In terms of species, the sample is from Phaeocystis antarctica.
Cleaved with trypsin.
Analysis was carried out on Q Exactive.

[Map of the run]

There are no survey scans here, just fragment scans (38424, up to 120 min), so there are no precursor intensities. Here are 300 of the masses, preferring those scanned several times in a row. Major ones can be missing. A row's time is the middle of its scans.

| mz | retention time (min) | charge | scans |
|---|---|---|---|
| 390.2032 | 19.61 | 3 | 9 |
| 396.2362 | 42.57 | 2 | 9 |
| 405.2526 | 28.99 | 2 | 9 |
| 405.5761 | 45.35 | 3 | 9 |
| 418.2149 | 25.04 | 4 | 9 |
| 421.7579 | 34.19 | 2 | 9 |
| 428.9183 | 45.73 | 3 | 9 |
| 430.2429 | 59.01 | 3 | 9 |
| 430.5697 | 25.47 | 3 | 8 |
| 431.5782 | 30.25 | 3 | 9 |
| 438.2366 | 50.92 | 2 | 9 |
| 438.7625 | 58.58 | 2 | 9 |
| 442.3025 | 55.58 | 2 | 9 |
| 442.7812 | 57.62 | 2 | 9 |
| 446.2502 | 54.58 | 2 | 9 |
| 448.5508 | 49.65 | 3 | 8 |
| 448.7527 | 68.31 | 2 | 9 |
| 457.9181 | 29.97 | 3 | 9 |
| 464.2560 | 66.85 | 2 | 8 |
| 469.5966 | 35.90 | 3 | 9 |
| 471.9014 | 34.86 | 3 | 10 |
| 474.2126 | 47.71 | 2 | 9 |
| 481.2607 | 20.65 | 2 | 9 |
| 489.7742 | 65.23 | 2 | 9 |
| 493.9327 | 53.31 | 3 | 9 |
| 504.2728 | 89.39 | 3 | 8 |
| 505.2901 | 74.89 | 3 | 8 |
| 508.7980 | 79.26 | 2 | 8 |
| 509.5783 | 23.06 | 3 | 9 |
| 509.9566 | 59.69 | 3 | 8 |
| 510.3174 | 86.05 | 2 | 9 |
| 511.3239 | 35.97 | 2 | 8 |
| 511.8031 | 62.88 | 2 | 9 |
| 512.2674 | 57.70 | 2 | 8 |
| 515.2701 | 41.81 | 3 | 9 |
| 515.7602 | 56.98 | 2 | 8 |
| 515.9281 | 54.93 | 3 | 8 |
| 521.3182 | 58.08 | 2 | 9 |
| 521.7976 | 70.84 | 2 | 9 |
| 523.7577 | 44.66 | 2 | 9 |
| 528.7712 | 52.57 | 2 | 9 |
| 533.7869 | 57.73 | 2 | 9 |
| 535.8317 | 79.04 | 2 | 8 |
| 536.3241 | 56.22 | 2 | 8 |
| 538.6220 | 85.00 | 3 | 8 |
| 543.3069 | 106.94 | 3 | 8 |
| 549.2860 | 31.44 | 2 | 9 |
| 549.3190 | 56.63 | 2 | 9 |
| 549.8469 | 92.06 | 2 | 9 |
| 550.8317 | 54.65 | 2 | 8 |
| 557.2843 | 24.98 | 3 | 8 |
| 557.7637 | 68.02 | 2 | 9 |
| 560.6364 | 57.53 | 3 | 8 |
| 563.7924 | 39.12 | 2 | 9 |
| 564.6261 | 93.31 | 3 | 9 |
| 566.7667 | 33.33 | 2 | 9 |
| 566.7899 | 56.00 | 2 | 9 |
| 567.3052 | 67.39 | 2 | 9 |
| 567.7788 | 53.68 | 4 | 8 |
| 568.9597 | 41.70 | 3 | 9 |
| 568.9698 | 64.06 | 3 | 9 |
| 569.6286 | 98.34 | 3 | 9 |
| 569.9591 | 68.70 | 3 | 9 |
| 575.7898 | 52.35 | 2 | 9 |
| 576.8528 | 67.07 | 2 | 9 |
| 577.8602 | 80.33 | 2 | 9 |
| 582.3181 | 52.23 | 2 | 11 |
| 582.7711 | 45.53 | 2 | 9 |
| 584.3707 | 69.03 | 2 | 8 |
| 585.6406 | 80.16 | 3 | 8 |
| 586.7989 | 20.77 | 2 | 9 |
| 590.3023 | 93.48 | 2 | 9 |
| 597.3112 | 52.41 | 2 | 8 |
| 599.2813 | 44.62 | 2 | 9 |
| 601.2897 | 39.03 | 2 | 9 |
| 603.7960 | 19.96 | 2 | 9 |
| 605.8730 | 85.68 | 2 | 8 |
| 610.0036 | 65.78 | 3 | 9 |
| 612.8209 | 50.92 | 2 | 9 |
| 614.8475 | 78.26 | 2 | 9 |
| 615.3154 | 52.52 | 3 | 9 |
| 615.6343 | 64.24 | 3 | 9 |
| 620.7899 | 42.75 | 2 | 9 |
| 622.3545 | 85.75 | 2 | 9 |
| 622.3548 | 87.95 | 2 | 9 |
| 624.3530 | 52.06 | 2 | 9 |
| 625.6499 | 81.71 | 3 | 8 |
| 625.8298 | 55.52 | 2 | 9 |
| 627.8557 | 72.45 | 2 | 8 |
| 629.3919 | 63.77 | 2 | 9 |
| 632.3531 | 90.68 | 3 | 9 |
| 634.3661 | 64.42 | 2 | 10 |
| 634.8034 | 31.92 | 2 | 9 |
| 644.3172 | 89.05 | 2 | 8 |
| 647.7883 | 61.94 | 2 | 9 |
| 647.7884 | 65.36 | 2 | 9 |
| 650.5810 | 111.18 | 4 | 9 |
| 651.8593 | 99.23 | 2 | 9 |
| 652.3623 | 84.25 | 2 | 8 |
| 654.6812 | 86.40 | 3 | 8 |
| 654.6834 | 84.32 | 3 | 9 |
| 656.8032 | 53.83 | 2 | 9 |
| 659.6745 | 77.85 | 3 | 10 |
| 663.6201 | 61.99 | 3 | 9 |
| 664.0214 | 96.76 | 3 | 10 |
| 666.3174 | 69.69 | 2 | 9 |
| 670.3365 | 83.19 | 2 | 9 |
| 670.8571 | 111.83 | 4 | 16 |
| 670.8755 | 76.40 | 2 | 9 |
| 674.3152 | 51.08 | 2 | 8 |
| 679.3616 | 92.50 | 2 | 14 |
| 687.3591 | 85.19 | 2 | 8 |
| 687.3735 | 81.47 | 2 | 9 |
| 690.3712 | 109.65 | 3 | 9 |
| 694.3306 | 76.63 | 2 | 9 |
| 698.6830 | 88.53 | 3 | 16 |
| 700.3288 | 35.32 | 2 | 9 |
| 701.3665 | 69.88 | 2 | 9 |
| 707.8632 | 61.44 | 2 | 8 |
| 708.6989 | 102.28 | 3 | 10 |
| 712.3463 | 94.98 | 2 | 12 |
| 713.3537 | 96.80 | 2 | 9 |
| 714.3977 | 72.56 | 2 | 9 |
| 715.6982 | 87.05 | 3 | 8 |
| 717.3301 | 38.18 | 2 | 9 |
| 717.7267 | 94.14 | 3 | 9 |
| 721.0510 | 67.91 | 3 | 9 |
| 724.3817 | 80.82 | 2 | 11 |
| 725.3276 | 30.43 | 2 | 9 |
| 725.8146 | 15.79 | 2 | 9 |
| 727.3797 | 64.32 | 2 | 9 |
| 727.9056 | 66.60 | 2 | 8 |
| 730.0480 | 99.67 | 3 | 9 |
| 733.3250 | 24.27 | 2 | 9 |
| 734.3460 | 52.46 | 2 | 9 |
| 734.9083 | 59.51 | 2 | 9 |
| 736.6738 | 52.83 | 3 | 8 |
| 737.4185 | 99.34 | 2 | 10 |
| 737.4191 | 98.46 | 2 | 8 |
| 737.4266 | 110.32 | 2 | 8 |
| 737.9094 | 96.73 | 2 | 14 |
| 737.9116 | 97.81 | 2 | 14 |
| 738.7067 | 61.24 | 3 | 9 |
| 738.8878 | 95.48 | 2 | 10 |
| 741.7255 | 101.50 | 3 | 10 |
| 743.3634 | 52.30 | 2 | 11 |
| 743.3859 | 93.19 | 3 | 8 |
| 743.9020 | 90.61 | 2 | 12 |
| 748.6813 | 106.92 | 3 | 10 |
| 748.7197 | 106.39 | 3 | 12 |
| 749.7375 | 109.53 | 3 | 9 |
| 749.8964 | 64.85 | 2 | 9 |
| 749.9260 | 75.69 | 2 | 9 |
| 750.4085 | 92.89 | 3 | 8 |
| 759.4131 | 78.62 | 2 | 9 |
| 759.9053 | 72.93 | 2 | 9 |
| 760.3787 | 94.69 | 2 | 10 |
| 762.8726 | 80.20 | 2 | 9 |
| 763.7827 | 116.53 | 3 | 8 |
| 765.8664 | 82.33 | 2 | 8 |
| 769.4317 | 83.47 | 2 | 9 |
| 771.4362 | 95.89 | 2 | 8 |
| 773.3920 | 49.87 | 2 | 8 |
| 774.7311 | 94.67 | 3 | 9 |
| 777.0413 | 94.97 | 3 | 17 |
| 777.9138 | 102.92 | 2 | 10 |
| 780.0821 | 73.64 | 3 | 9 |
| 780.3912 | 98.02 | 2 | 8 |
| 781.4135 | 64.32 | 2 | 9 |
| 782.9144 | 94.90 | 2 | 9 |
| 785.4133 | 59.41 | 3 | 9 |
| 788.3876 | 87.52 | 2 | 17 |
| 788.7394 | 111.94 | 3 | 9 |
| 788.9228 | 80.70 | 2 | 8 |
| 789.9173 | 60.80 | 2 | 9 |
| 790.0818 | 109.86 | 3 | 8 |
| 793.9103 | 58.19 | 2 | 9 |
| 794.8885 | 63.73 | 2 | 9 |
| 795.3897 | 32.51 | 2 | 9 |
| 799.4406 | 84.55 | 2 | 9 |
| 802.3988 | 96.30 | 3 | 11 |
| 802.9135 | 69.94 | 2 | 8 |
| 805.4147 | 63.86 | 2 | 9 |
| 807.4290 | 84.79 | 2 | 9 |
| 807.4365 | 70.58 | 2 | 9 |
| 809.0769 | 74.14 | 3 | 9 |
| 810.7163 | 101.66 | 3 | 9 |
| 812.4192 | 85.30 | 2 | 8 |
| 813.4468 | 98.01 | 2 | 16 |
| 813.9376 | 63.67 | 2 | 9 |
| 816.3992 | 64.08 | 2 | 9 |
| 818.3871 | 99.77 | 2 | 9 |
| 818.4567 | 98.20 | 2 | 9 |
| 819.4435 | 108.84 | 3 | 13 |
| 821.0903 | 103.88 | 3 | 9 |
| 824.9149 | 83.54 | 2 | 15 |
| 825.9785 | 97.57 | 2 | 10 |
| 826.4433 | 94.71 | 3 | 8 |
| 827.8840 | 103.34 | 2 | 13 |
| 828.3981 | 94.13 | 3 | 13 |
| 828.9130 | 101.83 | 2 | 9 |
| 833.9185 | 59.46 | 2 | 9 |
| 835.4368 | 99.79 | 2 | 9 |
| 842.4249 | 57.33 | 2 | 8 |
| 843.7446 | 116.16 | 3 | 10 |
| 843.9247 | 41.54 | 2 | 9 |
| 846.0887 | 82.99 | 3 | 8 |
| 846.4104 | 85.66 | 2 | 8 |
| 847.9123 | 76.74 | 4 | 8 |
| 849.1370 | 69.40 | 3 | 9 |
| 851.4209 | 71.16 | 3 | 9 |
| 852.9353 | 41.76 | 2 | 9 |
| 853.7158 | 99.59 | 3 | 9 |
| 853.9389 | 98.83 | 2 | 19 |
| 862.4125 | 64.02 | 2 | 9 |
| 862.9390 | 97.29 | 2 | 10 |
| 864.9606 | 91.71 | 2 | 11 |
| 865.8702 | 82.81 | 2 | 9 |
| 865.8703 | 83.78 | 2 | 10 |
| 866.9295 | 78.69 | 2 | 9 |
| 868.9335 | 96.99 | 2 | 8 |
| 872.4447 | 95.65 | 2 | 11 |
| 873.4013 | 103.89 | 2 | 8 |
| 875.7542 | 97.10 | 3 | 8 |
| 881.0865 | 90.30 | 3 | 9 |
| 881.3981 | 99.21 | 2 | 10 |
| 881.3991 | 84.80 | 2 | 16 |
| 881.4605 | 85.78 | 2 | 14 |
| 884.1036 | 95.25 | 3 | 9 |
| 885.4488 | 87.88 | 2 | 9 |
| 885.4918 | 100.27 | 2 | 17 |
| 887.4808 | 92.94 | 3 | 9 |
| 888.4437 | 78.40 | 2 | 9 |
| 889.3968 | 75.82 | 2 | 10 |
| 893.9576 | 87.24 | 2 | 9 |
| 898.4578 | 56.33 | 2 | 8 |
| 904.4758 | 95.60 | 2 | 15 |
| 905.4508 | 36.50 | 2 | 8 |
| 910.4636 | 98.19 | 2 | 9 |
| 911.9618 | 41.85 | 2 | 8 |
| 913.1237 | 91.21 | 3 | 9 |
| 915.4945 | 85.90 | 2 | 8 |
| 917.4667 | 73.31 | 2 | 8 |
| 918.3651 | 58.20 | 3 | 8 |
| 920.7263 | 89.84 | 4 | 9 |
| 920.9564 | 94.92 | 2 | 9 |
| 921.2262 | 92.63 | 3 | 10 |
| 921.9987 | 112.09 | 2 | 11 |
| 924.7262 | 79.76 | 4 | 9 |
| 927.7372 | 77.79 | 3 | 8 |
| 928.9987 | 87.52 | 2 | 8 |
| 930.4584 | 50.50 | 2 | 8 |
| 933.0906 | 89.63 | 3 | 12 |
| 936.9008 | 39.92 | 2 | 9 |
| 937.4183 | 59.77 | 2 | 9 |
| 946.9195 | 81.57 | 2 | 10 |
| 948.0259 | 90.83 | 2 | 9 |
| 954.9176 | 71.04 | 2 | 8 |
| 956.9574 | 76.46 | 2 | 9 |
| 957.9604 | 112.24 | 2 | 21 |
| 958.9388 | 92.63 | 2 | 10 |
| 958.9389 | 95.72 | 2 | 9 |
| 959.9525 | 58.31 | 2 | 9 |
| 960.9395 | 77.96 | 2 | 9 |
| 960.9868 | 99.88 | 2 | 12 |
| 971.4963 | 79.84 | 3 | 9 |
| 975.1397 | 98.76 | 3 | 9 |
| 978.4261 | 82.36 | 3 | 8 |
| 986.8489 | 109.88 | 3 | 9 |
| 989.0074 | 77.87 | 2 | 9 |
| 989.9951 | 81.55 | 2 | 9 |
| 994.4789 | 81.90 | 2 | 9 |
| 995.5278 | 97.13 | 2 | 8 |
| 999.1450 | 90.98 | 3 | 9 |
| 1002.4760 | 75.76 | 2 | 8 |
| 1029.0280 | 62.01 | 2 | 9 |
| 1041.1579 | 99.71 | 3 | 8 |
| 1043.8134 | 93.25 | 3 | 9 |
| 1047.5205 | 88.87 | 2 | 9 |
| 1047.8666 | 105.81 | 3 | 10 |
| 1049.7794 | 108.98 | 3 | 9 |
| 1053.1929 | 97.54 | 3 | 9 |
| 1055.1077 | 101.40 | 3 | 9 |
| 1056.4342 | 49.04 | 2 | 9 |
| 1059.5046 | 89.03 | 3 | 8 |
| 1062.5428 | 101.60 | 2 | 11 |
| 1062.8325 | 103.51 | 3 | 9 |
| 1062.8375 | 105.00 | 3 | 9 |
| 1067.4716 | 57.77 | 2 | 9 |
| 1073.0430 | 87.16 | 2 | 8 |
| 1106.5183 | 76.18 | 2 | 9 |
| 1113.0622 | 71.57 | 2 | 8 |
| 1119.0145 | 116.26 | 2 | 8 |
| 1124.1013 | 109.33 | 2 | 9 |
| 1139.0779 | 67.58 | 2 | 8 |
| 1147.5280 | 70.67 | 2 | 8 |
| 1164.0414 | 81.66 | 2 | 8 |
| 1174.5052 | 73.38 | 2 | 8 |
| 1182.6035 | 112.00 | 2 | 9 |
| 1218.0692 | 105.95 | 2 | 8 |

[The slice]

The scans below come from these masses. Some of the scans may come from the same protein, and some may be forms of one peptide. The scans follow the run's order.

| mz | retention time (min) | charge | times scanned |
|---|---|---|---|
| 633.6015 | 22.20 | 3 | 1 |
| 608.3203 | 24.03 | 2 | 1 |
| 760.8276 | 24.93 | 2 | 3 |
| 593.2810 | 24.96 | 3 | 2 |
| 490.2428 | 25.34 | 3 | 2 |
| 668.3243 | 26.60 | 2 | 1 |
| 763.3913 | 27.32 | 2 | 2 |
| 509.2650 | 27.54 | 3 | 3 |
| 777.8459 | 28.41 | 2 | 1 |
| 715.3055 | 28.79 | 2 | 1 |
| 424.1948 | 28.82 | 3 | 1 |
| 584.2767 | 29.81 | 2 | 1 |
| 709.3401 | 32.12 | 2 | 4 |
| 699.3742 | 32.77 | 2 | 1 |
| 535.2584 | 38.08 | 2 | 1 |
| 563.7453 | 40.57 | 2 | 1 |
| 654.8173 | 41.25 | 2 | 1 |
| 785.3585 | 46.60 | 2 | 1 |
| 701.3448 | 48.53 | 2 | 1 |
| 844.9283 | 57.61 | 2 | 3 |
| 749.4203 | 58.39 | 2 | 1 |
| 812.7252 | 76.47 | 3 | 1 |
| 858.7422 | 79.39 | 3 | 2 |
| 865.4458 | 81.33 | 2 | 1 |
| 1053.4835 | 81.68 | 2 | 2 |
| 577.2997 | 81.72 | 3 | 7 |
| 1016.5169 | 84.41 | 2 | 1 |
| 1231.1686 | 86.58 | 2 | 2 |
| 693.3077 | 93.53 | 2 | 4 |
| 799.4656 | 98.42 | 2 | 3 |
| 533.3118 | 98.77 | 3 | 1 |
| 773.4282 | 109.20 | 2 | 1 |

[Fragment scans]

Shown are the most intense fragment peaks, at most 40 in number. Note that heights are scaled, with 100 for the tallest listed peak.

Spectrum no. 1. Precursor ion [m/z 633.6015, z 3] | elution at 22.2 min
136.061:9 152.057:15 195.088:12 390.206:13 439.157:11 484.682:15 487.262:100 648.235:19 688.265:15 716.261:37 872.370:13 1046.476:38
Peak assignments: 390.206 -> y4+ | 487.262 -> y5+ +P | 1046.476 -> y10+ | 195.088 -> b2+ +HG | 439.157 -> b4+ +ED | 716.261 -> b7+ +GGY | 484.682 -> b9++ +HD | 872.370 -> y17-H2O++ | 648.235 -> b12-H2O++ | 688.265 -> a7+
Sequence: HGEDGGYHDDETVPAGSR [probable, 90%]
Source protein: Glucose-6-phosphate 1-dehydrogenase (PANT1444_LOCUS2282, A0A7S0HDL4)

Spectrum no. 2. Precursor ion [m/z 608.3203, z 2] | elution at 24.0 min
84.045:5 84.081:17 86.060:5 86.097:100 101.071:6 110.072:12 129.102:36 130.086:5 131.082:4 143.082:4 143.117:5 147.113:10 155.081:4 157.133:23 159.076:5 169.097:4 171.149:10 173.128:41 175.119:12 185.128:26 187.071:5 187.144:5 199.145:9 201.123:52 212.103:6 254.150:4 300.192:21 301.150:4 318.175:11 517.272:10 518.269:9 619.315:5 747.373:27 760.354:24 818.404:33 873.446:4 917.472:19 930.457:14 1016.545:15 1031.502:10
Peak assignments: 147.113 -> y1+ +K | 318.175 -> y3+ +GN | 517.272 -> y5+ +AQ | 760.354 -> y7+ +NE | 873.446 -> y8+ +L | 930.457 -> y9+ +G | 1031.502 -> y10+ +T | 185.128 -> b2+ +IA | 129.102 -> y1-H2O+ | 130.086 -> y1-NH3+ | 301.150 -> y3-NH3+ | 157.133 -> a2+ | 84.045 -> E-H2O immonium | 84.081 -> K-NH3 immonium | 86.097 -> L/I immonium | 101.071 -> Q immonium
Sequence: IATGLNEAQGNK [confident, 99%]
Source protein: 50S ribosomal protein L10 (PANT1444_LOCUS6068, A0A7S0HIH1)

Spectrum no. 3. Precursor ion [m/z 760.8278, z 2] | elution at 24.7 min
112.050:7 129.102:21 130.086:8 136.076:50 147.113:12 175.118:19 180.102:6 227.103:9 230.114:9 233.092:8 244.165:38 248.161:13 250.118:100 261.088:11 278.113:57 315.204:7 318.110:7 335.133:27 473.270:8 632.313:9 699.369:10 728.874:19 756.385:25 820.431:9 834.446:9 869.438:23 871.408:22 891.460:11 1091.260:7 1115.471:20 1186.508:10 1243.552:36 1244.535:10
Peak assignments: 147.113 -> y1+ +K | 244.165 -> y2+ +P | 315.204 -> y3+ +A | 473.270 -> y5+ +SA | 699.369 -> y7+ +PE | 756.385 -> y8+ +G | 871.408 -> y9+ +D | 1115.471 -> y11+ +DE | 1186.508 -> y12+ +A | 1243.552 -> y13+ +G | 278.113 -> b2+ +NY | 335.133 -> b3+ +G | 129.102 -> y1-H2O+ | 130.086 -> y1-NH3+ | 261.088 -> b2-NH3+ | 318.110 -> b3-NH3+ | 250.118 -> a2+ | 227.103 -> int. PE | 230.114 -> int. SAA | 136.076 -> Y immonium
Sequence: NYGADEDGPESAAPK [confident, 99%]
Source protein: Uncharacterized protein (PANT1444_LOCUS15652, A0A7S0HVC3)

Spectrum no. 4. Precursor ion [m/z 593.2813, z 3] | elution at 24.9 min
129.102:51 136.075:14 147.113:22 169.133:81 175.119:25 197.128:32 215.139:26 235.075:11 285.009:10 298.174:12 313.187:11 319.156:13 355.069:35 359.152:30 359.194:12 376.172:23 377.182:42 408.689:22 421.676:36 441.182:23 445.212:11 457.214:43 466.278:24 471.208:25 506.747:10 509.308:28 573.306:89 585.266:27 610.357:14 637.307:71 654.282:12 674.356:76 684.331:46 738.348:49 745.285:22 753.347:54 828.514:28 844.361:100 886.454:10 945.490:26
Peak assignments: no assignments
Sequence: no reliable match

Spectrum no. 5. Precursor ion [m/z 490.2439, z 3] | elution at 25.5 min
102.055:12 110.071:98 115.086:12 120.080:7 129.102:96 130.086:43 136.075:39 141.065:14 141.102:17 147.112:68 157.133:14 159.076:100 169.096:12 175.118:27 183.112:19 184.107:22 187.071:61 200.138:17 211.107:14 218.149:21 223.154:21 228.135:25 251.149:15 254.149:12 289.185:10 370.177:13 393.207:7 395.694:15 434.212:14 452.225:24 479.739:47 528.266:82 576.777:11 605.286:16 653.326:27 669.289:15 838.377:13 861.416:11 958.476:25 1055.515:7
Peak assignments: 147.112 -> y1+ +K | 218.149 -> y2+ +A | 289.185 -> y3+ +A | 653.326 -> y6+ +SNY | 395.694 -> y7++ +H | 861.416 -> y8+ +A | 958.476 -> y9+ +P | 479.739 -> y9++ | 1055.515 -> y10+ +P | 528.266 -> y10++ | 187.071 -> b2+ +DA | 129.102 -> y1-H2O+ | 130.086 -> y1-NH3+ | 200.138 -> y2-H2O+ | 576.777 -> y11-NH3++ | 159.076 -> a2+ | 141.102 -> int. PA-CO | 169.096 -> int. PA | 228.135 -> int. LN | 110.071 -> H immonium | 136.075 -> Y immonium
Sequence: DALNPPAHSNYAAK [confident, 99%]
Source protein: Uncharacterized protein (PANT1444_LOCUS20065, A0A7S0I3B8)

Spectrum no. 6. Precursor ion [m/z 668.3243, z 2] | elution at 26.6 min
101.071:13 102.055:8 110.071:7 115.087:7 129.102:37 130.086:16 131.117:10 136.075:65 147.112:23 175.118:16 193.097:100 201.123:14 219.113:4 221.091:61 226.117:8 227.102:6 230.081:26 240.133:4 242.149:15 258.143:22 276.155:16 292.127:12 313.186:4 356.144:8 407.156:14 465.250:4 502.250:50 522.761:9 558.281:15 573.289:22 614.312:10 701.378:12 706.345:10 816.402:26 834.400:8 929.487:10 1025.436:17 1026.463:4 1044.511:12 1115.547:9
Peak assignments: 147.112 -> y1+ +K | 276.155 -> y2+ +E | 502.250 -> y4+ +PE | 573.289 -> y5+ +A | 701.378 -> y6+ +K | 816.402 -> y7+ +D | 929.487 -> y8+ +I | 465.250 -> y8++ | 1044.511 -> y9+ +D | 522.761 -> y9++ | 1115.547 -> y10+ +A | 558.281 -> y10++ | 221.091 -> b2+ +GY | 292.127 -> b3+ +A | 407.156 -> b4+ +D | 834.400 -> b8+ | 129.102 -> y1-H2O+ | 130.086 -> y1-NH3+ | 258.143 -> y2-H2O+ | 193.097 -> a2+ | 227.102 -> int. PE | 356.144 -> int. PEE | 102.055 -> E immonium | 136.075 -> Y immonium
Sequence: GYADIDKAPEEK [confident, 99%]
Source protein: Tr-type G domain-containing protein (PANT1444_LOCUS456, A0A7S0DXF3)

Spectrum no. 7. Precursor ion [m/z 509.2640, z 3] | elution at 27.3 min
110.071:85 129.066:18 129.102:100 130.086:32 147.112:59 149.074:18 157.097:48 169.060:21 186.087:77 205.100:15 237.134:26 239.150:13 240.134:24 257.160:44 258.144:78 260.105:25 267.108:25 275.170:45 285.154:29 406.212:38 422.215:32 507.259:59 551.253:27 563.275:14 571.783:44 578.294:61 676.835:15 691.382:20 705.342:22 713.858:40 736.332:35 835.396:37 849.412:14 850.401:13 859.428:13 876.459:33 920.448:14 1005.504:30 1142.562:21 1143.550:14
Peak assignments: 147.112 -> y1+ +K | 275.170 -> y2+ +Q | 406.212 -> y3+ +M | 507.259 -> y4+ +T | 578.294 -> y5+ +A | 691.382 -> y6+ +L | 876.459 -> y8+ +GQ | 1005.504 -> y9+ +E | 1142.562 -> y10+ +H | 571.783 -> y10++ | 713.858 -> y13++ +GQV | 157.097 -> b2+ +VG | 285.154 -> b3+ +Q | 835.396 -> b8+ | 130.086 -> y1-NH3+ | 258.144 -> y2-NH3+ | 859.428 -> y8-NH3+ | 563.275 -> y10-NH3++ | 676.835 -> y12-NH3++ | 705.342 -> y13-NH3++ | 129.102 -> a2+ | 257.160 -> a3+ | 186.087 -> int. GQ | 237.134 -> int. VH | 260.105 -> int. MQ | 267.108 -> int. HE | 422.215 -> int. GQVH | 110.071 -> H immonium
Sequence: VGQVHEGQLATMQK [confident, 99%]
Source protein: 50S ribosomal protein L35 (PANT1444_LOCUS186, A0A7S0H8E6)

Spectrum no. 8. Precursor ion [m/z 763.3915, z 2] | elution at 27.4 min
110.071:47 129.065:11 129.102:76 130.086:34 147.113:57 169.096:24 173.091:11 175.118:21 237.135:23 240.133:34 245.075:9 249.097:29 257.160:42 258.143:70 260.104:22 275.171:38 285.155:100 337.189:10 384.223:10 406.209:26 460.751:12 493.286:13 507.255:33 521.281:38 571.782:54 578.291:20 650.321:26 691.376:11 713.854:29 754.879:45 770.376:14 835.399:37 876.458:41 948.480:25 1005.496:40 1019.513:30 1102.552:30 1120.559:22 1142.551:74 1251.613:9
Same neutral mass as scan 7, at another charge and at about the same time. Shared peaks include scan 7's y4+, y5+, y6+, y8+, y9+, y10+, y10++ and y13++.
Peak assignments: 147.113 -> y1+ +K | 275.171 -> y2+ +Q | 406.209 -> y3+ +M | 507.255 -> y4+ +T | 578.291 -> y5+ +A | 691.376 -> y6+ +L | 876.458 -> y8+ +GQ | 1005.496 -> y9+ +E | 1142.551 -> y10+ +H | 571.782 -> y10++ | 713.854 -> y13++ +GQV | 285.155 -> b3+ +VGQ | 384.223 -> b4+ +V | 521.281 -> b5+ +H | 650.321 -> b6+ +E | 835.399 -> b8+ +GQ | 948.480 -> b9+ +L | 1019.513 -> b10+ +A | 1120.559 -> b11+ +T | 1251.613 -> b12+ +M | 130.086 -> y1-NH3+ | 258.143 -> y2-NH3+ | 1102.552 -> b11-H2O+ | 129.102 -> a2+ | 257.160 -> a3+ | 493.286 -> a5+ | 754.879 -> p-NH3++ | 173.091 -> int. AT | 237.135 -> int. VH | 260.104 -> int. MQ | 110.071 -> H immonium
Sequence: VGQVHEGQLATMQK [confident, 99%]
Source protein: 50S ribosomal protein L35 (PANT1444_LOCUS186, A0A7S0H8E6)

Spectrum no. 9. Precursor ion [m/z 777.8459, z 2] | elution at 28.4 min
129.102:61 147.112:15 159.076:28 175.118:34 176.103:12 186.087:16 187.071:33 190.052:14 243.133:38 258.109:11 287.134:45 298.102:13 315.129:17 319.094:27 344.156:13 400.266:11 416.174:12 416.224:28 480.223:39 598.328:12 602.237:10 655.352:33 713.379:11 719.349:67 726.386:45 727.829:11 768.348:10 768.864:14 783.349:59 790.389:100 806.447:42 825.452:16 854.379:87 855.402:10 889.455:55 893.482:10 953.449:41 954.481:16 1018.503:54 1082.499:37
Peak assignments: 175.118 -> y1+ +R | 480.223 -> y4+ +SAM[Oxidation] | 783.349 -> y7+ +GM[Oxidation]V | 854.379 -> y8+ +A | 953.449 -> y9+ +V | 1082.499 -> y10+ +E | 187.071 -> b2+ +GE | 602.237 -> b6+ | 416.224 -> y4-CH4SO+ | 719.349 -> y7-CH4SO+ | 790.389 -> y8-CH4SO+ | 889.455 -> y9-CH4SO+ | 159.076 -> a2+ | 287.134 -> int. TGQ | 315.129 -> int. GQE | 416.174 -> int. ETGQ
Sequence: GETGQEVAGM[Oxidation]VSAM[Oxidation]R [confident, 99%]
Source protein: anthranilate phosphoribosyltransferase (PANT1444_LOCUS11811, A0A7S0HR39)

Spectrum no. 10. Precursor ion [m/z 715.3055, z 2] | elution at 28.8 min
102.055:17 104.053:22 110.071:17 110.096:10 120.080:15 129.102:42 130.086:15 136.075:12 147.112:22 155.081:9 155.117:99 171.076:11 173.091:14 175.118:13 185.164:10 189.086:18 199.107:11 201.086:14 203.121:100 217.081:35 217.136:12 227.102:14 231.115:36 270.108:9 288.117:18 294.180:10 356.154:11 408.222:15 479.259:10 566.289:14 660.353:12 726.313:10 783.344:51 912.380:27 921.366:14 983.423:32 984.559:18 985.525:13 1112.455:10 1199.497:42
Peak assignments: 147.112 -> y1+ +K | 294.180 -> y2+ +F | 408.222 -> y3+ +N | 479.259 -> y4+ +A | 566.289 -> y5+ +S | 726.313 -> y6+ +C[Carbamidomethyl] | 783.344 -> y7+ +G | 912.380 -> y8+ +E | 983.423 -> y9+ +A | 1112.455 -> y10+ +E | 1199.497 -> y11+ +S | 231.115 -> b2+ +VM | 129.102 -> y1-H2O+ | 130.086 -> y1-NH3+ | 203.121 -> a2+ | 173.091 -> int. EA-CO | 189.086 -> int. SE-CO | 201.086 -> int. EA | 217.081 -> int. SE | 270.108 -> int. SEA-H2O | 288.117 -> int. SEA | 102.055 -> E immonium | 104.053 -> M immonium | 120.080 -> F immonium
Sequence: VMSEAEGC[Carbamidomethyl]SANFK [confident, 99%]
Source protein: Tr-type G domain-containing protein (PANT1444_LOCUS456, A0A7S0DXF3)

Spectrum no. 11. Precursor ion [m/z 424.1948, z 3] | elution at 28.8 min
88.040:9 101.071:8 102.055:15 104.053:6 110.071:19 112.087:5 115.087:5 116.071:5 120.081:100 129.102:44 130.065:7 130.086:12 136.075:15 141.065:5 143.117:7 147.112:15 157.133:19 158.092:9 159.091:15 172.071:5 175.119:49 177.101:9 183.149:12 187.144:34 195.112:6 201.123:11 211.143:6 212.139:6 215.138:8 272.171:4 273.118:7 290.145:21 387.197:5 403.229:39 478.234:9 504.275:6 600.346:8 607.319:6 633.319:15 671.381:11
Peak assignments: 175.119 -> y1+ +R | 290.145 -> y2+ +D | 403.229 -> y3+ +L | 607.319 -> y5+ +GF | 158.092 -> y1-NH3+ | 273.118 -> y2-NH3+ | 212.139 -> b2-CH4SO+ | 88.040 -> D immonium | 102.055 -> E immonium | 104.053 -> M immonium | 112.087 -> R-NH3 immonium | 120.081 -> F immonium
Sequence: KM[Oxidation]GESDGFLDR [probable, 90%]
Source protein: 40S ribosomal protein S21 (PANT1444_LOCUS9766, A0A7S0ELG3)

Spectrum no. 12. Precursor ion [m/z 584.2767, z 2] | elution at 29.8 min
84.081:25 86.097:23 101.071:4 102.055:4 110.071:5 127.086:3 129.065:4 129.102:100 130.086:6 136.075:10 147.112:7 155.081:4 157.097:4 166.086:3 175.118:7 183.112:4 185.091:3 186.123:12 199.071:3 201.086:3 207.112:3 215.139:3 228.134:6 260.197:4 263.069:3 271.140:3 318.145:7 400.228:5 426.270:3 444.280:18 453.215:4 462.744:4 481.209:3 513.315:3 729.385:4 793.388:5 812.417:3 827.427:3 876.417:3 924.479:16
Peak assignments: 175.118 -> y1+ +R | 793.388 -> y7+ | 129.065 -> b2+ +GA | 228.134 -> b3+ +V | 400.228 -> y4-CH4SO+ | 513.315 -> y5-CH4SO+ | 729.385 -> y7-CH4SO+ | 101.071 -> a2+ | 86.097 -> L/I immonium
Sequence: GAVM[Oxidation]DTLM[Oxidation]AAR [probable, 90%]
Source protein: Uncharacterized protein (PANT1444_LOCUS20065, A0A7S0I3B8)

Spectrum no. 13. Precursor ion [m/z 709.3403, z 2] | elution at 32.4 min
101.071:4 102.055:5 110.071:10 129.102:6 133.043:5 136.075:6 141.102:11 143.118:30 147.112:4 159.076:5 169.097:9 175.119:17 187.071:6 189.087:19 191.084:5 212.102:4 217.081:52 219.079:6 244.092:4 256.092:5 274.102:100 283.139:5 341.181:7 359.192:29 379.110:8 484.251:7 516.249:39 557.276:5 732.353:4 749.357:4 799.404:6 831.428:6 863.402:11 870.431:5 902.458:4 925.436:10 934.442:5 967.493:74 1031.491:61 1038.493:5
Peak assignments: 175.119 -> y1+ +R | 749.357 -> y6+ | 863.402 -> y7+ +N | 934.442 -> y8+ +A | 1031.491 -> y9+ +P | 516.249 -> y9++ | 217.081 -> b2+ +SE | 274.102 -> b3+ +G | 799.404 -> y7-CH4SO+ | 967.493 -> y9-CH4SO+ | 484.251 -> y9-CH4SO++ | 256.092 -> b3-H2O+ | 189.087 -> a2+ | 141.102 -> int. PA-CO | 159.076 -> int. EG-CO | 169.097 -> int. PA | 187.071 -> int. EG | 244.092 -> int. NE | 283.139 -> int. PAN | 102.055 -> E immonium
Sequence: SEGIPANEM[Oxidation]NALR [confident, 99%]
Source protein: 50S ribosomal protein L10 (PANT1444_LOCUS6068, A0A7S0HIH1)

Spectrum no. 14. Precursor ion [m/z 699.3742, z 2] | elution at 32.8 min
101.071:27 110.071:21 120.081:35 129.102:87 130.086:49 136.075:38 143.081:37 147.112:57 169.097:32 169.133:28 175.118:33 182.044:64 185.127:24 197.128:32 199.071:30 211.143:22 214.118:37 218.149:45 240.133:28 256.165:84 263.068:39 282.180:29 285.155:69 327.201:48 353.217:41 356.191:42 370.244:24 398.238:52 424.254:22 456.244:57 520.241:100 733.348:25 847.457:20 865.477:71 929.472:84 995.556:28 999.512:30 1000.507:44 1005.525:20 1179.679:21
Peak assignments: 147.112 -> y1+ +K | 520.241 -> y4+ +PM[Oxidation]E | 733.348 -> y7+ +AAA | 929.472 -> y9+ +PV | 1000.507 -> y10+ +A | 143.081 -> b2+ +AA | 256.165 -> b3+ +L | 327.201 -> b4+ +A | 398.238 -> b5+ +A | 129.102 -> y1-H2O+ | 130.086 -> y1-NH3+ | 456.244 -> y4-CH4SO+ | 865.477 -> y9-CH4SO+ | 370.244 -> a5+ | 214.118 -> int. AAA | 240.133 -> int. AAP
Sequence: AALAAAPVAAAPM[Oxidation]EK [confident, 99%]
Source protein: Glucose-6-phosphate 1-dehydrogenase (PANT1444_LOCUS2282, A0A7S0HDL4)

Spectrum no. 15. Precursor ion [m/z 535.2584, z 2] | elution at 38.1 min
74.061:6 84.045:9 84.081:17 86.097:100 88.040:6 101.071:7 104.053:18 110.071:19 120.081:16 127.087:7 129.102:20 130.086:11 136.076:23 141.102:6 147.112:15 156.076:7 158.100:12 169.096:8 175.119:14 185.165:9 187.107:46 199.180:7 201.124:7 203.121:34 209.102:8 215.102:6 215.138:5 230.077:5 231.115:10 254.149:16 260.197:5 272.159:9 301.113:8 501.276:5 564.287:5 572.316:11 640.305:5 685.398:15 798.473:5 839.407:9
Peak assignments: 147.112 -> y1+ +K | 640.305 -> y5+ | 839.407 -> y7+ +AQ | 231.115 -> b2+ +MV | 129.102 -> y1-H2O+ | 130.086 -> y1-NH3+ | 203.121 -> a2+ | 84.045 -> Q-NH3 immonium | 84.081 -> K-NH3 immonium | 101.071 -> Q immonium | 104.053 -> M immonium | 136.076 -> Y immonium
Sequence: MVAQWGYSK [probable, 90%]
Source protein: Peptidase M41 domain-containing protein (PANT1444_LOCUS16441, A0A6T7TIZ0)
Likely interfering peptide: GTIIIATPQR, 2+, precursor 535.32. Ions: 175.119 -> y1+ | 272.159 -> b3+ | 501.276 -> y4+ | 572.316 -> y5+ | 685.398 -> y6+

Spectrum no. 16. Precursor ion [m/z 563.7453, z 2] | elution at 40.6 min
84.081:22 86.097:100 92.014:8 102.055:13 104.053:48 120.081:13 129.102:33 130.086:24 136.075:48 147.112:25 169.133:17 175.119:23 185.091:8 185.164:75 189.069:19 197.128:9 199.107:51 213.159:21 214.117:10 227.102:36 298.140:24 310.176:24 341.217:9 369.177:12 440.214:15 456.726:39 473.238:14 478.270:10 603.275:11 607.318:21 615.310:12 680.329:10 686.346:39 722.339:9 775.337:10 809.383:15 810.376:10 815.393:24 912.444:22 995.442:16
Peak assignments: 175.119 -> y1+ +R | 607.318 -> y5+ | 722.339 -> y6+ +D | 809.383 -> y7+ +S | 995.442 -> y9+ +GE | 189.069 -> b2+ +MG | 86.097 -> L/I immonium | 102.055 -> E immonium | 104.053 -> M immonium | 120.081 -> F immonium
Sequence: MGESDGFLDR [confident, 99%]
Source protein: 40S ribosomal protein S21 (PANT1444_LOCUS9766, A0A7S0ELG3)

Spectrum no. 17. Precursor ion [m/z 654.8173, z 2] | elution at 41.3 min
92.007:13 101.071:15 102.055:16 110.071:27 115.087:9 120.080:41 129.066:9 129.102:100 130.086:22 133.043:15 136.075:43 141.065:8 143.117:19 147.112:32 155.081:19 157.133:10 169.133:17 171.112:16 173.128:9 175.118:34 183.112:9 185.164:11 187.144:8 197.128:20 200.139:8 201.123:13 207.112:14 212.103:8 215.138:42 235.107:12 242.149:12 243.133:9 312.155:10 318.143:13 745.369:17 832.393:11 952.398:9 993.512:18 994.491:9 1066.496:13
Peak assignments: 147.112 -> y1+ +K | 745.369 -> y7+ | 832.393 -> y8+ +S | 1066.496 -> y10+ +SF | 243.133 -> b2+ +EI | 129.102 -> y1-H2O+ | 130.086 -> y1-NH3+ | 312.155 -> b3-H2O+ | 102.055 -> a1+ | 215.138 -> a2+ | 120.080 -> F immonium
Sequence: EISFSPAAETEK [probable, 90%]
Source protein: EF-hand domain-containing protein (PANT1444_LOCUS13059, A0A7S0HLX6)

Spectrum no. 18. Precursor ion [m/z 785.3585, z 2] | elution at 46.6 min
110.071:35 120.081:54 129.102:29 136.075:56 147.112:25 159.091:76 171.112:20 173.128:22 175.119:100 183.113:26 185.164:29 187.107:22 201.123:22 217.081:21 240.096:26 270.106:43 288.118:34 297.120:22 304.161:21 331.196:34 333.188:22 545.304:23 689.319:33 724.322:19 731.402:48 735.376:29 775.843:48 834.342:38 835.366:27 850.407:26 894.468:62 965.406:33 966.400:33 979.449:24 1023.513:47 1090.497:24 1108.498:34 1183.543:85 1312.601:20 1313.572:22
Peak assignments: 175.119 -> y1+ +R | 545.304 -> y4+ +EQI | 731.402 -> y6+ +SV | 894.468 -> y7+ +Y | 1023.513 -> y8+ +E | 1183.543 -> y9+ +C[Carbamidomethyl] | 288.118 -> b3+ +ATD | 270.106 -> b3-H2O+ | 136.075 -> Y immonium
Sequence: ATDVC[Carbamidomethyl]EYSVEQIR [probable, 90%]
Source protein: 3-isopropylmalate dehydrogenase (PANT1444_LOCUS9131, A0A7S0EIB8)

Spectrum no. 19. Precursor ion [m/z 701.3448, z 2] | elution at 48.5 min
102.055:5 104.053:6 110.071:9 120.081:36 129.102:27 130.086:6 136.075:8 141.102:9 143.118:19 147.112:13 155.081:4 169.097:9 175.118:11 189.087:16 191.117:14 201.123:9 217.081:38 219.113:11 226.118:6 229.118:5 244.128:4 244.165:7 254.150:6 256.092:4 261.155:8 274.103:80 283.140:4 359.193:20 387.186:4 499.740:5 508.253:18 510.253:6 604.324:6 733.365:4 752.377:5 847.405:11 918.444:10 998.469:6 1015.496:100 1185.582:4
Against scan 13, the neutral mass is about 15.99 Da lighter. Recurring here: scan 13's b2+, b3+ and y1+. Moved by the same mass, divided by the ion's charge: scan 13's y6+ to 733.365, y7+ to 847.405, y8+ to 918.444, y9+ to 1015.496, y9++ to 508.253.
Peak assignments: 175.118 -> y1+ +R | 604.324 -> y5+ | 733.365 -> y6+ +E | 847.405 -> y7+ +N | 918.444 -> y8+ +A | 1015.496 -> y9+ +P | 508.253 -> y9++ | 217.081 -> b2+ +SE | 274.103 -> b3+ +G | 387.186 -> b4+ +I | 998.469 -> y9-NH3+ | 499.740 -> y9-NH3++ | 256.092 -> b3-H2O+ | 189.087 -> a2+ | 359.193 -> a4+ | 141.102 -> int. PA-CO | 169.097 -> int. PA | 283.140 -> int. PAN | 102.055 -> E immonium | 104.053 -> M immonium
Sequence: SEGIPANEMNALR [confident, 99%]
Source protein: 50S ribosomal protein L10 (PANT1444_LOCUS6068, A0A7S0HIH1)

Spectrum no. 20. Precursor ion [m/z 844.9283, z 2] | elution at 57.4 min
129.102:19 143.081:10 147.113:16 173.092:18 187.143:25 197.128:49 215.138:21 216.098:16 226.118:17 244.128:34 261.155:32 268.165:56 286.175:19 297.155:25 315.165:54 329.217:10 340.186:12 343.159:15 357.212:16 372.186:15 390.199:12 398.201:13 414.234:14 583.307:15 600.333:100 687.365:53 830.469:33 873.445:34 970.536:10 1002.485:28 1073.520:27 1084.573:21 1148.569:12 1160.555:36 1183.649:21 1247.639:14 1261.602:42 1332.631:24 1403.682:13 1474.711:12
Peak assignments: 147.113 -> y1+ +K | 261.155 -> y2+ +N | 390.199 -> y3+ +E | 600.333 -> y5+ +PL | 873.445 -> y7+ +WS | 1073.520 -> y9+ +AE | 1160.555 -> y10+ +S | 1261.602 -> y11+ +T | 1332.631 -> y12+ +A | 1403.682 -> y13+ +A | 1474.711 -> y14+ +A | 215.138 -> b2+ +IT | 286.175 -> b3+ +A | 357.212 -> b4+ +A | 687.365 -> b8+ | 1002.485 -> b10+ +EW | 129.102 -> y1-H2O+ | 244.128 -> y2-NH3+ | 372.186 -> y3-H2O+ | 583.307 -> y5-NH3+ | 197.128 -> b2-H2O+ | 268.165 -> b3-H2O+ | 187.143 -> a2+ | 329.217 -> a4+ | 143.081 -> int. AA | 173.092 -> int. TA | 315.165 -> int. TAAA | 340.186 -> int. PLE
Sequence: ITAAATSAEWSPLENK [confident, 99%]
Source protein: Arp2/3 complex 41 kDa subunit (PANT1444_LOCUS10809, A0A7S0EMR3)
Likely interfering peptide: GDGLVVNGM[Oxidation]PVSLSATR, 2+, precursor 844.93. Ions: 343.159 -> b4+ | 830.469 -> y8+ | 1148.569 -> y11+ | 1247.639 -> y12+

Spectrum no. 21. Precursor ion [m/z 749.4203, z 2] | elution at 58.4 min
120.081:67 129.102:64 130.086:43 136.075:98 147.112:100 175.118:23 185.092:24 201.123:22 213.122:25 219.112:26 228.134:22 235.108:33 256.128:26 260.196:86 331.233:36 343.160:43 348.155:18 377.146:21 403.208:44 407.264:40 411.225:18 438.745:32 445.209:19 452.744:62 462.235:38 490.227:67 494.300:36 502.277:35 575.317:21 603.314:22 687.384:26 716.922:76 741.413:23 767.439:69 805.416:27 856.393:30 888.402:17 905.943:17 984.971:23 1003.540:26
Peak assignments: 147.112 -> y1+ +K | 260.196 -> y2+ +I | 407.264 -> y3+ +F | 494.300 -> y4+ +S | 129.102 -> y1-H2O+ | 130.086 -> y1-NH3+ | 120.081 -> F immonium
Sequence: KIHQNFHVSFIK [probable, 90%]
Source protein: Serine/threonine-protein phosphatase 4 regulatory subunit 3-like central domain-containing protein (PANT1444_LOCUS16749, A0A7S0HVM9)

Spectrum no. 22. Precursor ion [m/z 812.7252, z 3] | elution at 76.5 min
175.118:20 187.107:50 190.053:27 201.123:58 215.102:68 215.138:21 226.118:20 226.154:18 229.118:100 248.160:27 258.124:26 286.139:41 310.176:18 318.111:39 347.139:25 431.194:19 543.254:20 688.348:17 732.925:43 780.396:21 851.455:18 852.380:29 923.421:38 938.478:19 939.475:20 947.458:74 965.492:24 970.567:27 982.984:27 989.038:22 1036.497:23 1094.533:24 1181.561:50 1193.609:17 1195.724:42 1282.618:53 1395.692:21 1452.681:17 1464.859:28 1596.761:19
Peak assignments: 852.380 -> y7+ | 923.421 -> y8+ +A | 1036.497 -> y9+ +I | 1452.681 -> y13+ | 1596.761 -> y15+ +GS | 947.458 -> y18++ +PSL | 982.984 -> y19++ +A | 215.102 -> b2+ +DV | 286.139 -> b3+ +A | 543.254 -> b5+ +WA | 938.478 -> y18-H2O++ | 187.107 -> a2+
Sequence: DVAWAPSLGSSESLIASC[Carbamidomethyl]SQDKK [probable, 90%]
Source protein: Protein transport protein SEC13 (PANT1444_LOCUS6258, A0A7S0HFZ6)

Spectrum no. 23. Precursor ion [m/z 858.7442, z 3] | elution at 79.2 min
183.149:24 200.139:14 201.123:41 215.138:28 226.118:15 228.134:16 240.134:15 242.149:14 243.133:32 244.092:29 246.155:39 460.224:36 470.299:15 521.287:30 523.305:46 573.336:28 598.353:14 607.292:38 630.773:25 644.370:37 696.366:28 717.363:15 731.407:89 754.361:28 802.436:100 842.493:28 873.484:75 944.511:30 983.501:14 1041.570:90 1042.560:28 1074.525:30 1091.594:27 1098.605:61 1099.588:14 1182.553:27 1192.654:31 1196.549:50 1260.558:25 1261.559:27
Peak assignments: 246.155 -> y2+ +AR | 573.336 -> y5+ +VVE | 644.370 -> y6+ +A | 731.407 -> y7+ +S | 802.436 -> y8+ +A | 873.484 -> y9+ +A | 944.511 -> y10+ +A | 1041.570 -> y11+ +P | 521.287 -> y11++ | 1098.605 -> y12+ +G | 242.149 -> b3+ +LGA | 226.118 -> int. GPA | 240.134 -> int. PAA
Sequence: LGATSWESPDGNGGFGPAAASAVVEAR [probable, 90%]
Source protein: Peptidase M41 domain-containing protein (PANT1444_LOCUS16441, A0A6T7TIZ0)

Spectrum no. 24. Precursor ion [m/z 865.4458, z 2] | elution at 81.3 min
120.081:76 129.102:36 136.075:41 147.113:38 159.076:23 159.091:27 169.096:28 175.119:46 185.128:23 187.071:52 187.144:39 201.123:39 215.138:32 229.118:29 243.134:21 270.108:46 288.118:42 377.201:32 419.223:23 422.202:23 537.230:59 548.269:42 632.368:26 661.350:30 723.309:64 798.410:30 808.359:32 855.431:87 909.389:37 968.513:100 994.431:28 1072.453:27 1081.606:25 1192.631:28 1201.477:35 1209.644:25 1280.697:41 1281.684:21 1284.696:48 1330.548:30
Peak assignments: 147.113 -> y1+ +K | 419.223 -> y4+ +NTG | 548.269 -> y5+ +E | 661.350 -> y6+ +I | 798.410 -> y7+ +H | 855.431 -> y8+ +G | 968.513 -> y9+ +I | 1081.606 -> y10+ +I | 1209.644 -> y11+ +Q | 1280.697 -> y12+ +A | 129.102 -> y1-H2O+ | 1192.631 -> y11-NH3+ | 120.081 -> F immonium
Sequence: TSGGFAQIIGHIENTGK [confident, 99%]
Source protein: Ribosomal protein L2 C-terminal domain-containing protein (PANT1444_LOCUS7450, A0A7S0EFU0)

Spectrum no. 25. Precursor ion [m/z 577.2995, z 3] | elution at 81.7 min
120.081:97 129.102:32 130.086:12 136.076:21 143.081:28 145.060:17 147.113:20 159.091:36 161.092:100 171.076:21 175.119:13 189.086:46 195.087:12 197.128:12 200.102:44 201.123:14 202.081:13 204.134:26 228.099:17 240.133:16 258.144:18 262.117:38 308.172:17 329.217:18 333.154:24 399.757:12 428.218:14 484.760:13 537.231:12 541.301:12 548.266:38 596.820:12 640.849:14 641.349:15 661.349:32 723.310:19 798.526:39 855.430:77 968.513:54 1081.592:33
Same neutral mass as scan 24, at another charge and at about the same time. Shared peaks include scan 24's y1+, y5+, y6+, y8+, y9+ and y10+.
Peak assignments: 147.113 -> y1+ +K | 204.134 -> y2+ +G | 548.266 -> y5+ +ENT | 661.349 -> y6+ +I | 855.430 -> y8+ +GH | 428.218 -> y8++ | 968.513 -> y9+ +I | 484.760 -> y9++ | 1081.592 -> y10+ +I | 541.301 -> y10++ | 640.849 -> y12++ +AQ | 189.086 -> b2+ +TS | 129.102 -> y1-H2O+ | 130.086 -> y1-NH3+ | 596.820 -> y11-NH3++ | 171.076 -> b2-H2O+ | 228.099 -> b3-H2O+ | 161.092 -> a2+ | 145.060 -> int. SG | 195.087 -> int. GH | 200.102 -> int. AQ | 202.081 -> int. SGG | 262.117 -> int. GGF | 308.172 -> int. IGH | 333.154 -> int. GGFA | 120.081 -> F immonium | 641.349 -> y12++ isotope
Sequence: TSGGFAQIIGHIENTGK [confident, 99%]
Source protein: Ribosomal protein L2 C-terminal domain-containing protein (PANT1444_LOCUS7450, A0A7S0EFU0)

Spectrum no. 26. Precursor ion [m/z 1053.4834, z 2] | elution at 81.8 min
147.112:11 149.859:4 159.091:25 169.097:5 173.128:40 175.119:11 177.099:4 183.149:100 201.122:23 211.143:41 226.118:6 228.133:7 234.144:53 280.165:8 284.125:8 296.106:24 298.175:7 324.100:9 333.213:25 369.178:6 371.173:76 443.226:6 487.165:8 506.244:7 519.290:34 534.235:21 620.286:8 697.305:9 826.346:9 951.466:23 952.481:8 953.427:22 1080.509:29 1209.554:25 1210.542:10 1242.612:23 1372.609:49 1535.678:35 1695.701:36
Peak assignments: 147.112 -> y1+ +K | 234.144 -> y2+ +S | 333.213 -> y3+ +V | 519.290 -> y4+ +W | 951.466 -> y8+ | 1080.509 -> y9+ +E | 1209.554 -> y10+ +E | 1372.609 -> y11+ +Y | 1535.678 -> y12+ +Y | 1695.701 -> y13+ +C[Carbamidomethyl] | 953.427 -> y15++ +PI | 201.122 -> b2+ +TV | 298.175 -> b3+ +P | 280.165 -> b3-H2O+ | 173.128 -> a2+ | 183.149 -> int. PI-CO | 211.143 -> int. PI | 296.106 -> int. C[Carbamidomethyl]Y-CO | 324.100 -> int. C[Carbamidomethyl]Y | 371.173 -> int. PIC[Carbamidomethyl] | 487.165 -> int. C[Carbamidomethyl]YY | 534.235 -> int. PIC[Carbamidomethyl]Y | 826.346 -> int. PIC[Carbamidomethyl]YYE | 159.091 -> W immonium
Sequence: TVPIC[Carbamidomethyl]YYEEGNNFWVSK [confident, 99%]
Source protein: Arp2/3 complex 41 kDa subunit (PANT1444_LOCUS10809, A0A7S0EMR3)

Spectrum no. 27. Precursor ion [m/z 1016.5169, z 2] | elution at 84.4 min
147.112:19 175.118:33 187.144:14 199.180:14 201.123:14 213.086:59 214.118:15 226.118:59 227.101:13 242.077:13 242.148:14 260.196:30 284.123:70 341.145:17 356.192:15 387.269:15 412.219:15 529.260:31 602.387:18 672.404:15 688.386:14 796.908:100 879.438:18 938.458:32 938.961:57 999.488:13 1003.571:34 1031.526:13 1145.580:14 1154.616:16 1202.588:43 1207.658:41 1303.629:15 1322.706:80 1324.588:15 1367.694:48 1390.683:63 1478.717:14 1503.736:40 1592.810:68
Peak assignments: 175.118 -> y1+ +R | 387.269 -> y3+ +LV | 672.404 -> y6+ +LGD | 1145.580 -> y11+ | 1202.588 -> y12+ +G | 1303.629 -> y13+ +T | 1390.683 -> y14+ +S | 1503.736 -> y15+ +I | 529.260 -> b6+ | 242.077 -> b3-H2O+ | 341.145 -> b4-H2O+ | 214.118 -> int. GVG
Sequence: DSGVGIISTGGETADLGDLVR [probable, 90%]
Source protein: phosphoribosylformylglycinamidine cyclo-ligase (PANT1444_LOCUS12209, A0A7S0ERF3)

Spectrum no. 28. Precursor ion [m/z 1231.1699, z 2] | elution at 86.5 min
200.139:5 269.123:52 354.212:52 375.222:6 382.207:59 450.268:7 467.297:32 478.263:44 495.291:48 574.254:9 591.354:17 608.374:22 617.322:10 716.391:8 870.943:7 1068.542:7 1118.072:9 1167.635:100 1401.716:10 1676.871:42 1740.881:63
Peak assignments: 375.222 -> y3+ +VEK | 617.322 -> y5+ +NQ | 716.391 -> y6+ +V | 1167.635 -> y11+ | 1740.881 -> y16+ | 870.943 -> y16++ | 1118.072 -> y21++ | 495.291 -> b5+ | 608.374 -> b6+ +I | 1676.871 -> y16-CH4SO+ | 478.263 -> b5-NH3+ | 591.354 -> b6-NH3+ | 467.297 -> a5+ | 269.123 -> int. PGN | 382.207 -> int. IPGN | 574.254 -> int. PLESM[Oxidation]
Sequence: LIPGNILPLESM[Oxidation]PPGTVVNQVEK [probable, 85%]
Source protein: Ribosomal protein L2 C-terminal domain-containing protein (PANT1444_LOCUS7450, A0A7S0EFU0)

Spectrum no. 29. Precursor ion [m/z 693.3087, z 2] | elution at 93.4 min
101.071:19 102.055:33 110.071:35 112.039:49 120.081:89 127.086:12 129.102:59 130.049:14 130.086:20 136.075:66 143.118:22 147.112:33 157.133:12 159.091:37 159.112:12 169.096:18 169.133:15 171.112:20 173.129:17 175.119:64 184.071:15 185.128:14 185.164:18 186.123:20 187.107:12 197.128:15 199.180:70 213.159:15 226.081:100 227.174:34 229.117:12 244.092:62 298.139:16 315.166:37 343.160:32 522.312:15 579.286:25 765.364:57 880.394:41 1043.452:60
Peak assignments: 175.119 -> y1+ +R | 579.286 -> y4+ +FQE | 765.364 -> y5+ +W | 880.394 -> y6+ +D | 1043.452 -> y7+ +Y | 130.049 -> b1+ +[Acetyl]-S | 244.092 -> b2+ +N | 343.160 -> b3+ +V | 226.081 -> b2-H2O+ | 102.055 -> a1+ | 315.166 -> a3+ | 101.071 -> Q immonium | 120.081 -> F immonium | 136.075 -> Y immonium | 159.091 -> W immonium
Sequence: [Acetyl]-SNVYDWFQER [confident, 99%]
Source protein: Cytochrome b6 (petB, G9FI88)

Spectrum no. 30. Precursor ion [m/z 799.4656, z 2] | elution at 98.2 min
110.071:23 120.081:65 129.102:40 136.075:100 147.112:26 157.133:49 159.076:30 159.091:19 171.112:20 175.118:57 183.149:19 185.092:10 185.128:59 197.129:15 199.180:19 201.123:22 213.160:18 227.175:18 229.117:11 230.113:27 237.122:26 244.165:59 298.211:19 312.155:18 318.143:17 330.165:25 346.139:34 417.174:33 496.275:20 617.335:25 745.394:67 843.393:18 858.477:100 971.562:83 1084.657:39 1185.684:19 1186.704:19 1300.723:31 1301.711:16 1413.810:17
Peak assignments: 175.118 -> y1+ +R | 617.335 -> y5+ | 745.394 -> y6+ +Q | 858.477 -> y7+ +L | 971.562 -> y8+ +L | 1185.684 -> y10+ +TL | 1300.723 -> y11+ +D | 1413.810 -> y12+ +L | 185.128 -> b2+ +AL | 298.211 -> b3+ +L | 496.275 -> b5-H2O+ | 157.133 -> a2+ | 199.180 -> int. LL-CO | 201.123 -> int. LD-CO | 227.175 -> int. LL | 229.117 -> int. LD | 312.155 -> int. LDT-H2O | 330.165 -> int. LDT
Sequence: ALLDTLLLQNNLTR [confident, 99%]
Source protein: anthranilate phosphoribosyltransferase (PANT1444_LOCUS11811, A0A7S0HR39)

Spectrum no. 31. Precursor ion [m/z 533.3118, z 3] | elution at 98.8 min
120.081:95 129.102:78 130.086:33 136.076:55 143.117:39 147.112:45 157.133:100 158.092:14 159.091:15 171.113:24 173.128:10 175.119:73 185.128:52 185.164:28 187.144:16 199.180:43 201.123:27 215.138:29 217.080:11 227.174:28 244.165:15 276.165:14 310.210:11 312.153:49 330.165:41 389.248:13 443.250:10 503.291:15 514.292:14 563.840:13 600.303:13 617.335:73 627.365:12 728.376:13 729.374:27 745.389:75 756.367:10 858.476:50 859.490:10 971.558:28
The same neutral mass as scan 30, in a different charge state. Recurring here: that scan's b2+, y1+, y5+, y6+, y7+ and y8+.
Peak assignments: 175.119 -> y1+ +R | 276.165 -> y2+ +T | 389.248 -> y3+ +L | 503.291 -> y4+ +N | 617.335 -> y5+ +N | 745.389 -> y6+ +Q | 858.476 -> y7+ +L | 971.558 -> y8+ +L | 185.128 -> b2+ +AL | 514.292 -> b5+ +LDT | 627.365 -> b6+ +L | 158.092 -> y1-NH3+ | 600.303 -> y5-NH3+ | 728.376 -> y6-NH3+ | 157.133 -> a2+ | 187.144 -> int. TL-CO | 199.180 -> int. LL-CO | 215.138 -> int. TL | 217.080 -> int. DT | 227.174 -> int. LL | 312.153 -> int. LDT-H2O | 330.165 -> int. LDT | 443.250 -> int. LLDT
Sequence: ALLDTLLLQNNLTR [confident, 99%]
Source protein: anthranilate phosphoribosyltransferase (PANT1444_LOCUS11811, A0A7S0HR39)

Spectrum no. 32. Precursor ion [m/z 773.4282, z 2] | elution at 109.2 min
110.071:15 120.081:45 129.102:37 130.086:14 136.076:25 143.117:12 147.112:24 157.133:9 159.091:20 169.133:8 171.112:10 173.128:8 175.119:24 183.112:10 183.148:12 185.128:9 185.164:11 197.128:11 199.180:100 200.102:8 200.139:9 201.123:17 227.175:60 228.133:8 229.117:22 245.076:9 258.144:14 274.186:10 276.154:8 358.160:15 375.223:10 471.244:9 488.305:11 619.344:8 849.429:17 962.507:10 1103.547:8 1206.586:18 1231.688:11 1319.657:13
Peak assignments: 147.112 -> y1+ +K | 276.154 -> y2+ +E | 375.223 -> y3+ +V | 488.305 -> y4+ +L | 619.344 -> y5+ +M | 849.429 -> y7+ +TE | 962.507 -> y8+ +L | 1206.586 -> y10+ +DE | 1319.657 -> y11+ +L | 227.175 -> b2+ +IL | 129.102 -> y1-H2O+ | 130.086 -> y1-NH3+ | 258.144 -> y2-H2O+ | 199.180 -> a2+ | 201.123 -> int. LD-CO | 229.117 -> int. LD | 245.076 -> int. DE | 358.160 -> int. LDE | 471.244 -> int. LLDE
Sequence: ILLDELTEMLVEK [confident, 99%]
Source protein: Peptidase M41 domain-containing protein (PANT1444_LOCUS16441, A0A6T7TIZ0)

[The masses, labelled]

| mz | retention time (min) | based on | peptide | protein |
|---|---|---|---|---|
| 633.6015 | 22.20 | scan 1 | HGEDGGYHDDETVPAGSR | Glucose-6-phosphate 1-dehydrogenase (A0A7S0HDL4) |
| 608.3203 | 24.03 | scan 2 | IATGLNEAQGNK | 50S ribosomal protein L10 (A0A7S0HIH1) |
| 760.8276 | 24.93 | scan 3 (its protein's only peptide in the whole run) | NYGADEDGPESAAPK | Uncharacterized protein (A0A7S0HVC3) (rests on one peptide) |
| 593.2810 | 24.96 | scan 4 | unknown | - |
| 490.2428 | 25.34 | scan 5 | DALNPPAHSNYAAK | Uncharacterized protein (A0A7S0I3B8) |
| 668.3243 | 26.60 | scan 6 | GYADIDKAPEEK | Tr-type G domain-containing protein (A0A7S0DXF3) |
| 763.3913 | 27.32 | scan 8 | VGQVHEGQLATMQK | 50S ribosomal protein L35 (A0A7S0H8E6) |
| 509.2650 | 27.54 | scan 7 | VGQVHEGQLATMQK | 50S ribosomal protein L35 (A0A7S0H8E6) |
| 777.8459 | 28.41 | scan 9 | GETGQEVAGM[Oxidation]VSAM[Oxidation]R | anthranilate phosphoribosyltransferase (A0A7S0HR39) |
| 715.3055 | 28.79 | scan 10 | VMSEAEGC[Carbamidomethyl]SANFK | Tr-type G domain-containing protein (A0A7S0DXF3) |
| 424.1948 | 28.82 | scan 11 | KM[Oxidation]GESDGFLDR | 40S ribosomal protein S21 (A0A7S0ELG3) |
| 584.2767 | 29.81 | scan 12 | GAVM[Oxidation]DTLM[Oxidation]AAR | Uncharacterized protein (A0A7S0I3B8) |
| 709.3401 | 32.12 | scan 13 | SEGIPANEM[Oxidation]NALR | 50S ribosomal protein L10 (A0A7S0HIH1) |
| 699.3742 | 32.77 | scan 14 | AALAAAPVAAAPM[Oxidation]EK | Glucose-6-phosphate 1-dehydrogenase (A0A7S0HDL4) |
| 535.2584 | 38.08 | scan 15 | MVAQWGYSK | Peptidase M41 domain-containing protein (A0A6T7TIZ0) |
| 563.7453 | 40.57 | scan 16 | MGESDGFLDR | 40S ribosomal protein S21 (A0A7S0ELG3) |
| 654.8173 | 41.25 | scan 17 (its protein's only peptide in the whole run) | EISFSPAAETEK | EF-hand domain-containing protein (A0A7S0HLX6) (rests on one peptide) |
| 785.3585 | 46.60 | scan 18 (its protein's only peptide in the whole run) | ATDVC[Carbamidomethyl]EYSVEQIR | 3-isopropylmalate dehydrogenase (A0A7S0EIB8) (rests on one peptide) |
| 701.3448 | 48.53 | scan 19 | SEGIPANEMNALR | 50S ribosomal protein L10 (A0A7S0HIH1) |
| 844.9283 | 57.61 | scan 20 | ITAAATSAEWSPLENK | Arp2/3 complex 41 kDa subunit (A0A7S0EMR3) |
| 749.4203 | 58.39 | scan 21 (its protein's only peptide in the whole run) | KIHQNFHVSFIK | Serine/threonine-protein phosphatase 4 regulatory subunit 3-like central domain-containing protein (A0A7S0HVM9) (rests on one peptide) |
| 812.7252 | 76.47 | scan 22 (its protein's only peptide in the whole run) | DVAWAPSLGSSESLIASC[Carbamidomethyl]SQDKK | Protein transport protein SEC13 (A0A7S0HFZ6) (rests on one peptide) |
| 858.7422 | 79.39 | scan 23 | LGATSWESPDGNGGFGPAAASAVVEAR | Peptidase M41 domain-containing protein (A0A6T7TIZ0) |
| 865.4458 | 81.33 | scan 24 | TSGGFAQIIGHIENTGK | Ribosomal protein L2 C-terminal domain-containing protein (A0A7S0EFU0) |
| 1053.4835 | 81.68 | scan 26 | TVPIC[Carbamidomethyl]YYEEGNNFWVSK | Arp2/3 complex 41 kDa subunit (A0A7S0EMR3) |
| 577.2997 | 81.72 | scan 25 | TSGGFAQIIGHIENTGK | Ribosomal protein L2 C-terminal domain-containing protein (A0A7S0EFU0) |
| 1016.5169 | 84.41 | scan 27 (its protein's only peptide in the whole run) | DSGVGIISTGGETADLGDLVR | phosphoribosylformylglycinamidine cyclo-ligase (A0A7S0ERF3) (rests on one peptide) |
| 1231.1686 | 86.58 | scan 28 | LIPGNILPLESM[Oxidation]PPGTVVNQVEK | Ribosomal protein L2 C-terminal domain-containing protein (A0A7S0EFU0) |
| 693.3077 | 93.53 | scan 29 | [Acetyl]-SNVYDWFQER | petB |
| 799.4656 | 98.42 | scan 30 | ALLDTLLLQNNLTR | anthranilate phosphoribosyltransferase (A0A7S0HR39) |
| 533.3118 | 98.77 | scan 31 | ALLDTLLLQNNLTR | anthranilate phosphoribosyltransferase (A0A7S0HR39) |
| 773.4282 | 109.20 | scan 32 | ILLDELTEMLVEK | Peptidase M41 domain-containing protein (A0A6T7TIZ0) |

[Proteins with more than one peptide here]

- Scans 1 and 14: 2 peptides of Glucose-6-phosphate 1-dehydrogenase (PANT1444_LOCUS2282, A0A7S0HDL4). These scans cover residues 53-67 and 396-413 of its 681 residues.
- Scans 2, 13 and 19: 2 peptides of 50S ribosomal protein L10 (PANT1444_LOCUS6068, A0A7S0HIH1). These scans cover residues 85-97 and 230-241 of its 256 residues.
- Scans 5 and 12: 2 peptides of Uncharacterized protein (PANT1444_LOCUS20065, A0A7S0I3B8). These scans cover residues 248-258 and 323-336 of its 356 residues.
- Scans 6 and 10: 2 peptides of Tr-type G domain-containing protein (PANT1444_LOCUS456, A0A7S0DXF3). These scans cover residues 68-92 of its 235 residues.
- Scans 9, 30 and 31: 2 peptides of anthranilate phosphoribosyltransferase (PANT1444_LOCUS11811, A0A7S0HR39). These scans cover residues 22-35 and 65-79 of its 353 residues.
- Scans 11 and 16: 2 peptides of 40S ribosomal protein S21 (PANT1444_LOCUS9766, A0A7S0ELG3). These scans cover residues 81-91 of its 104 residues.
- Scans 15, 23 and 32: 3 peptides of Peptidase M41 domain-containing protein (PANT1444_LOCUS16441, A0A6T7TIZ0). These scans cover residues 72-80, 83-109 and 134-146 of its 179 residues.
- Scans 20 and 26: 2 peptides of Arp2/3 complex 41 kDa subunit (PANT1444_LOCUS10809, A0A7S0EMR3). These scans cover residues 118-133 and 142-158 of its 395 residues.
- Scans 24, 25 and 28: 2 peptides of Ribosomal protein L2 C-terminal domain-containing protein (PANT1444_LOCUS7450, A0A7S0EFU0). These scans cover residues 103-125 and 136-152 of its 265 residues.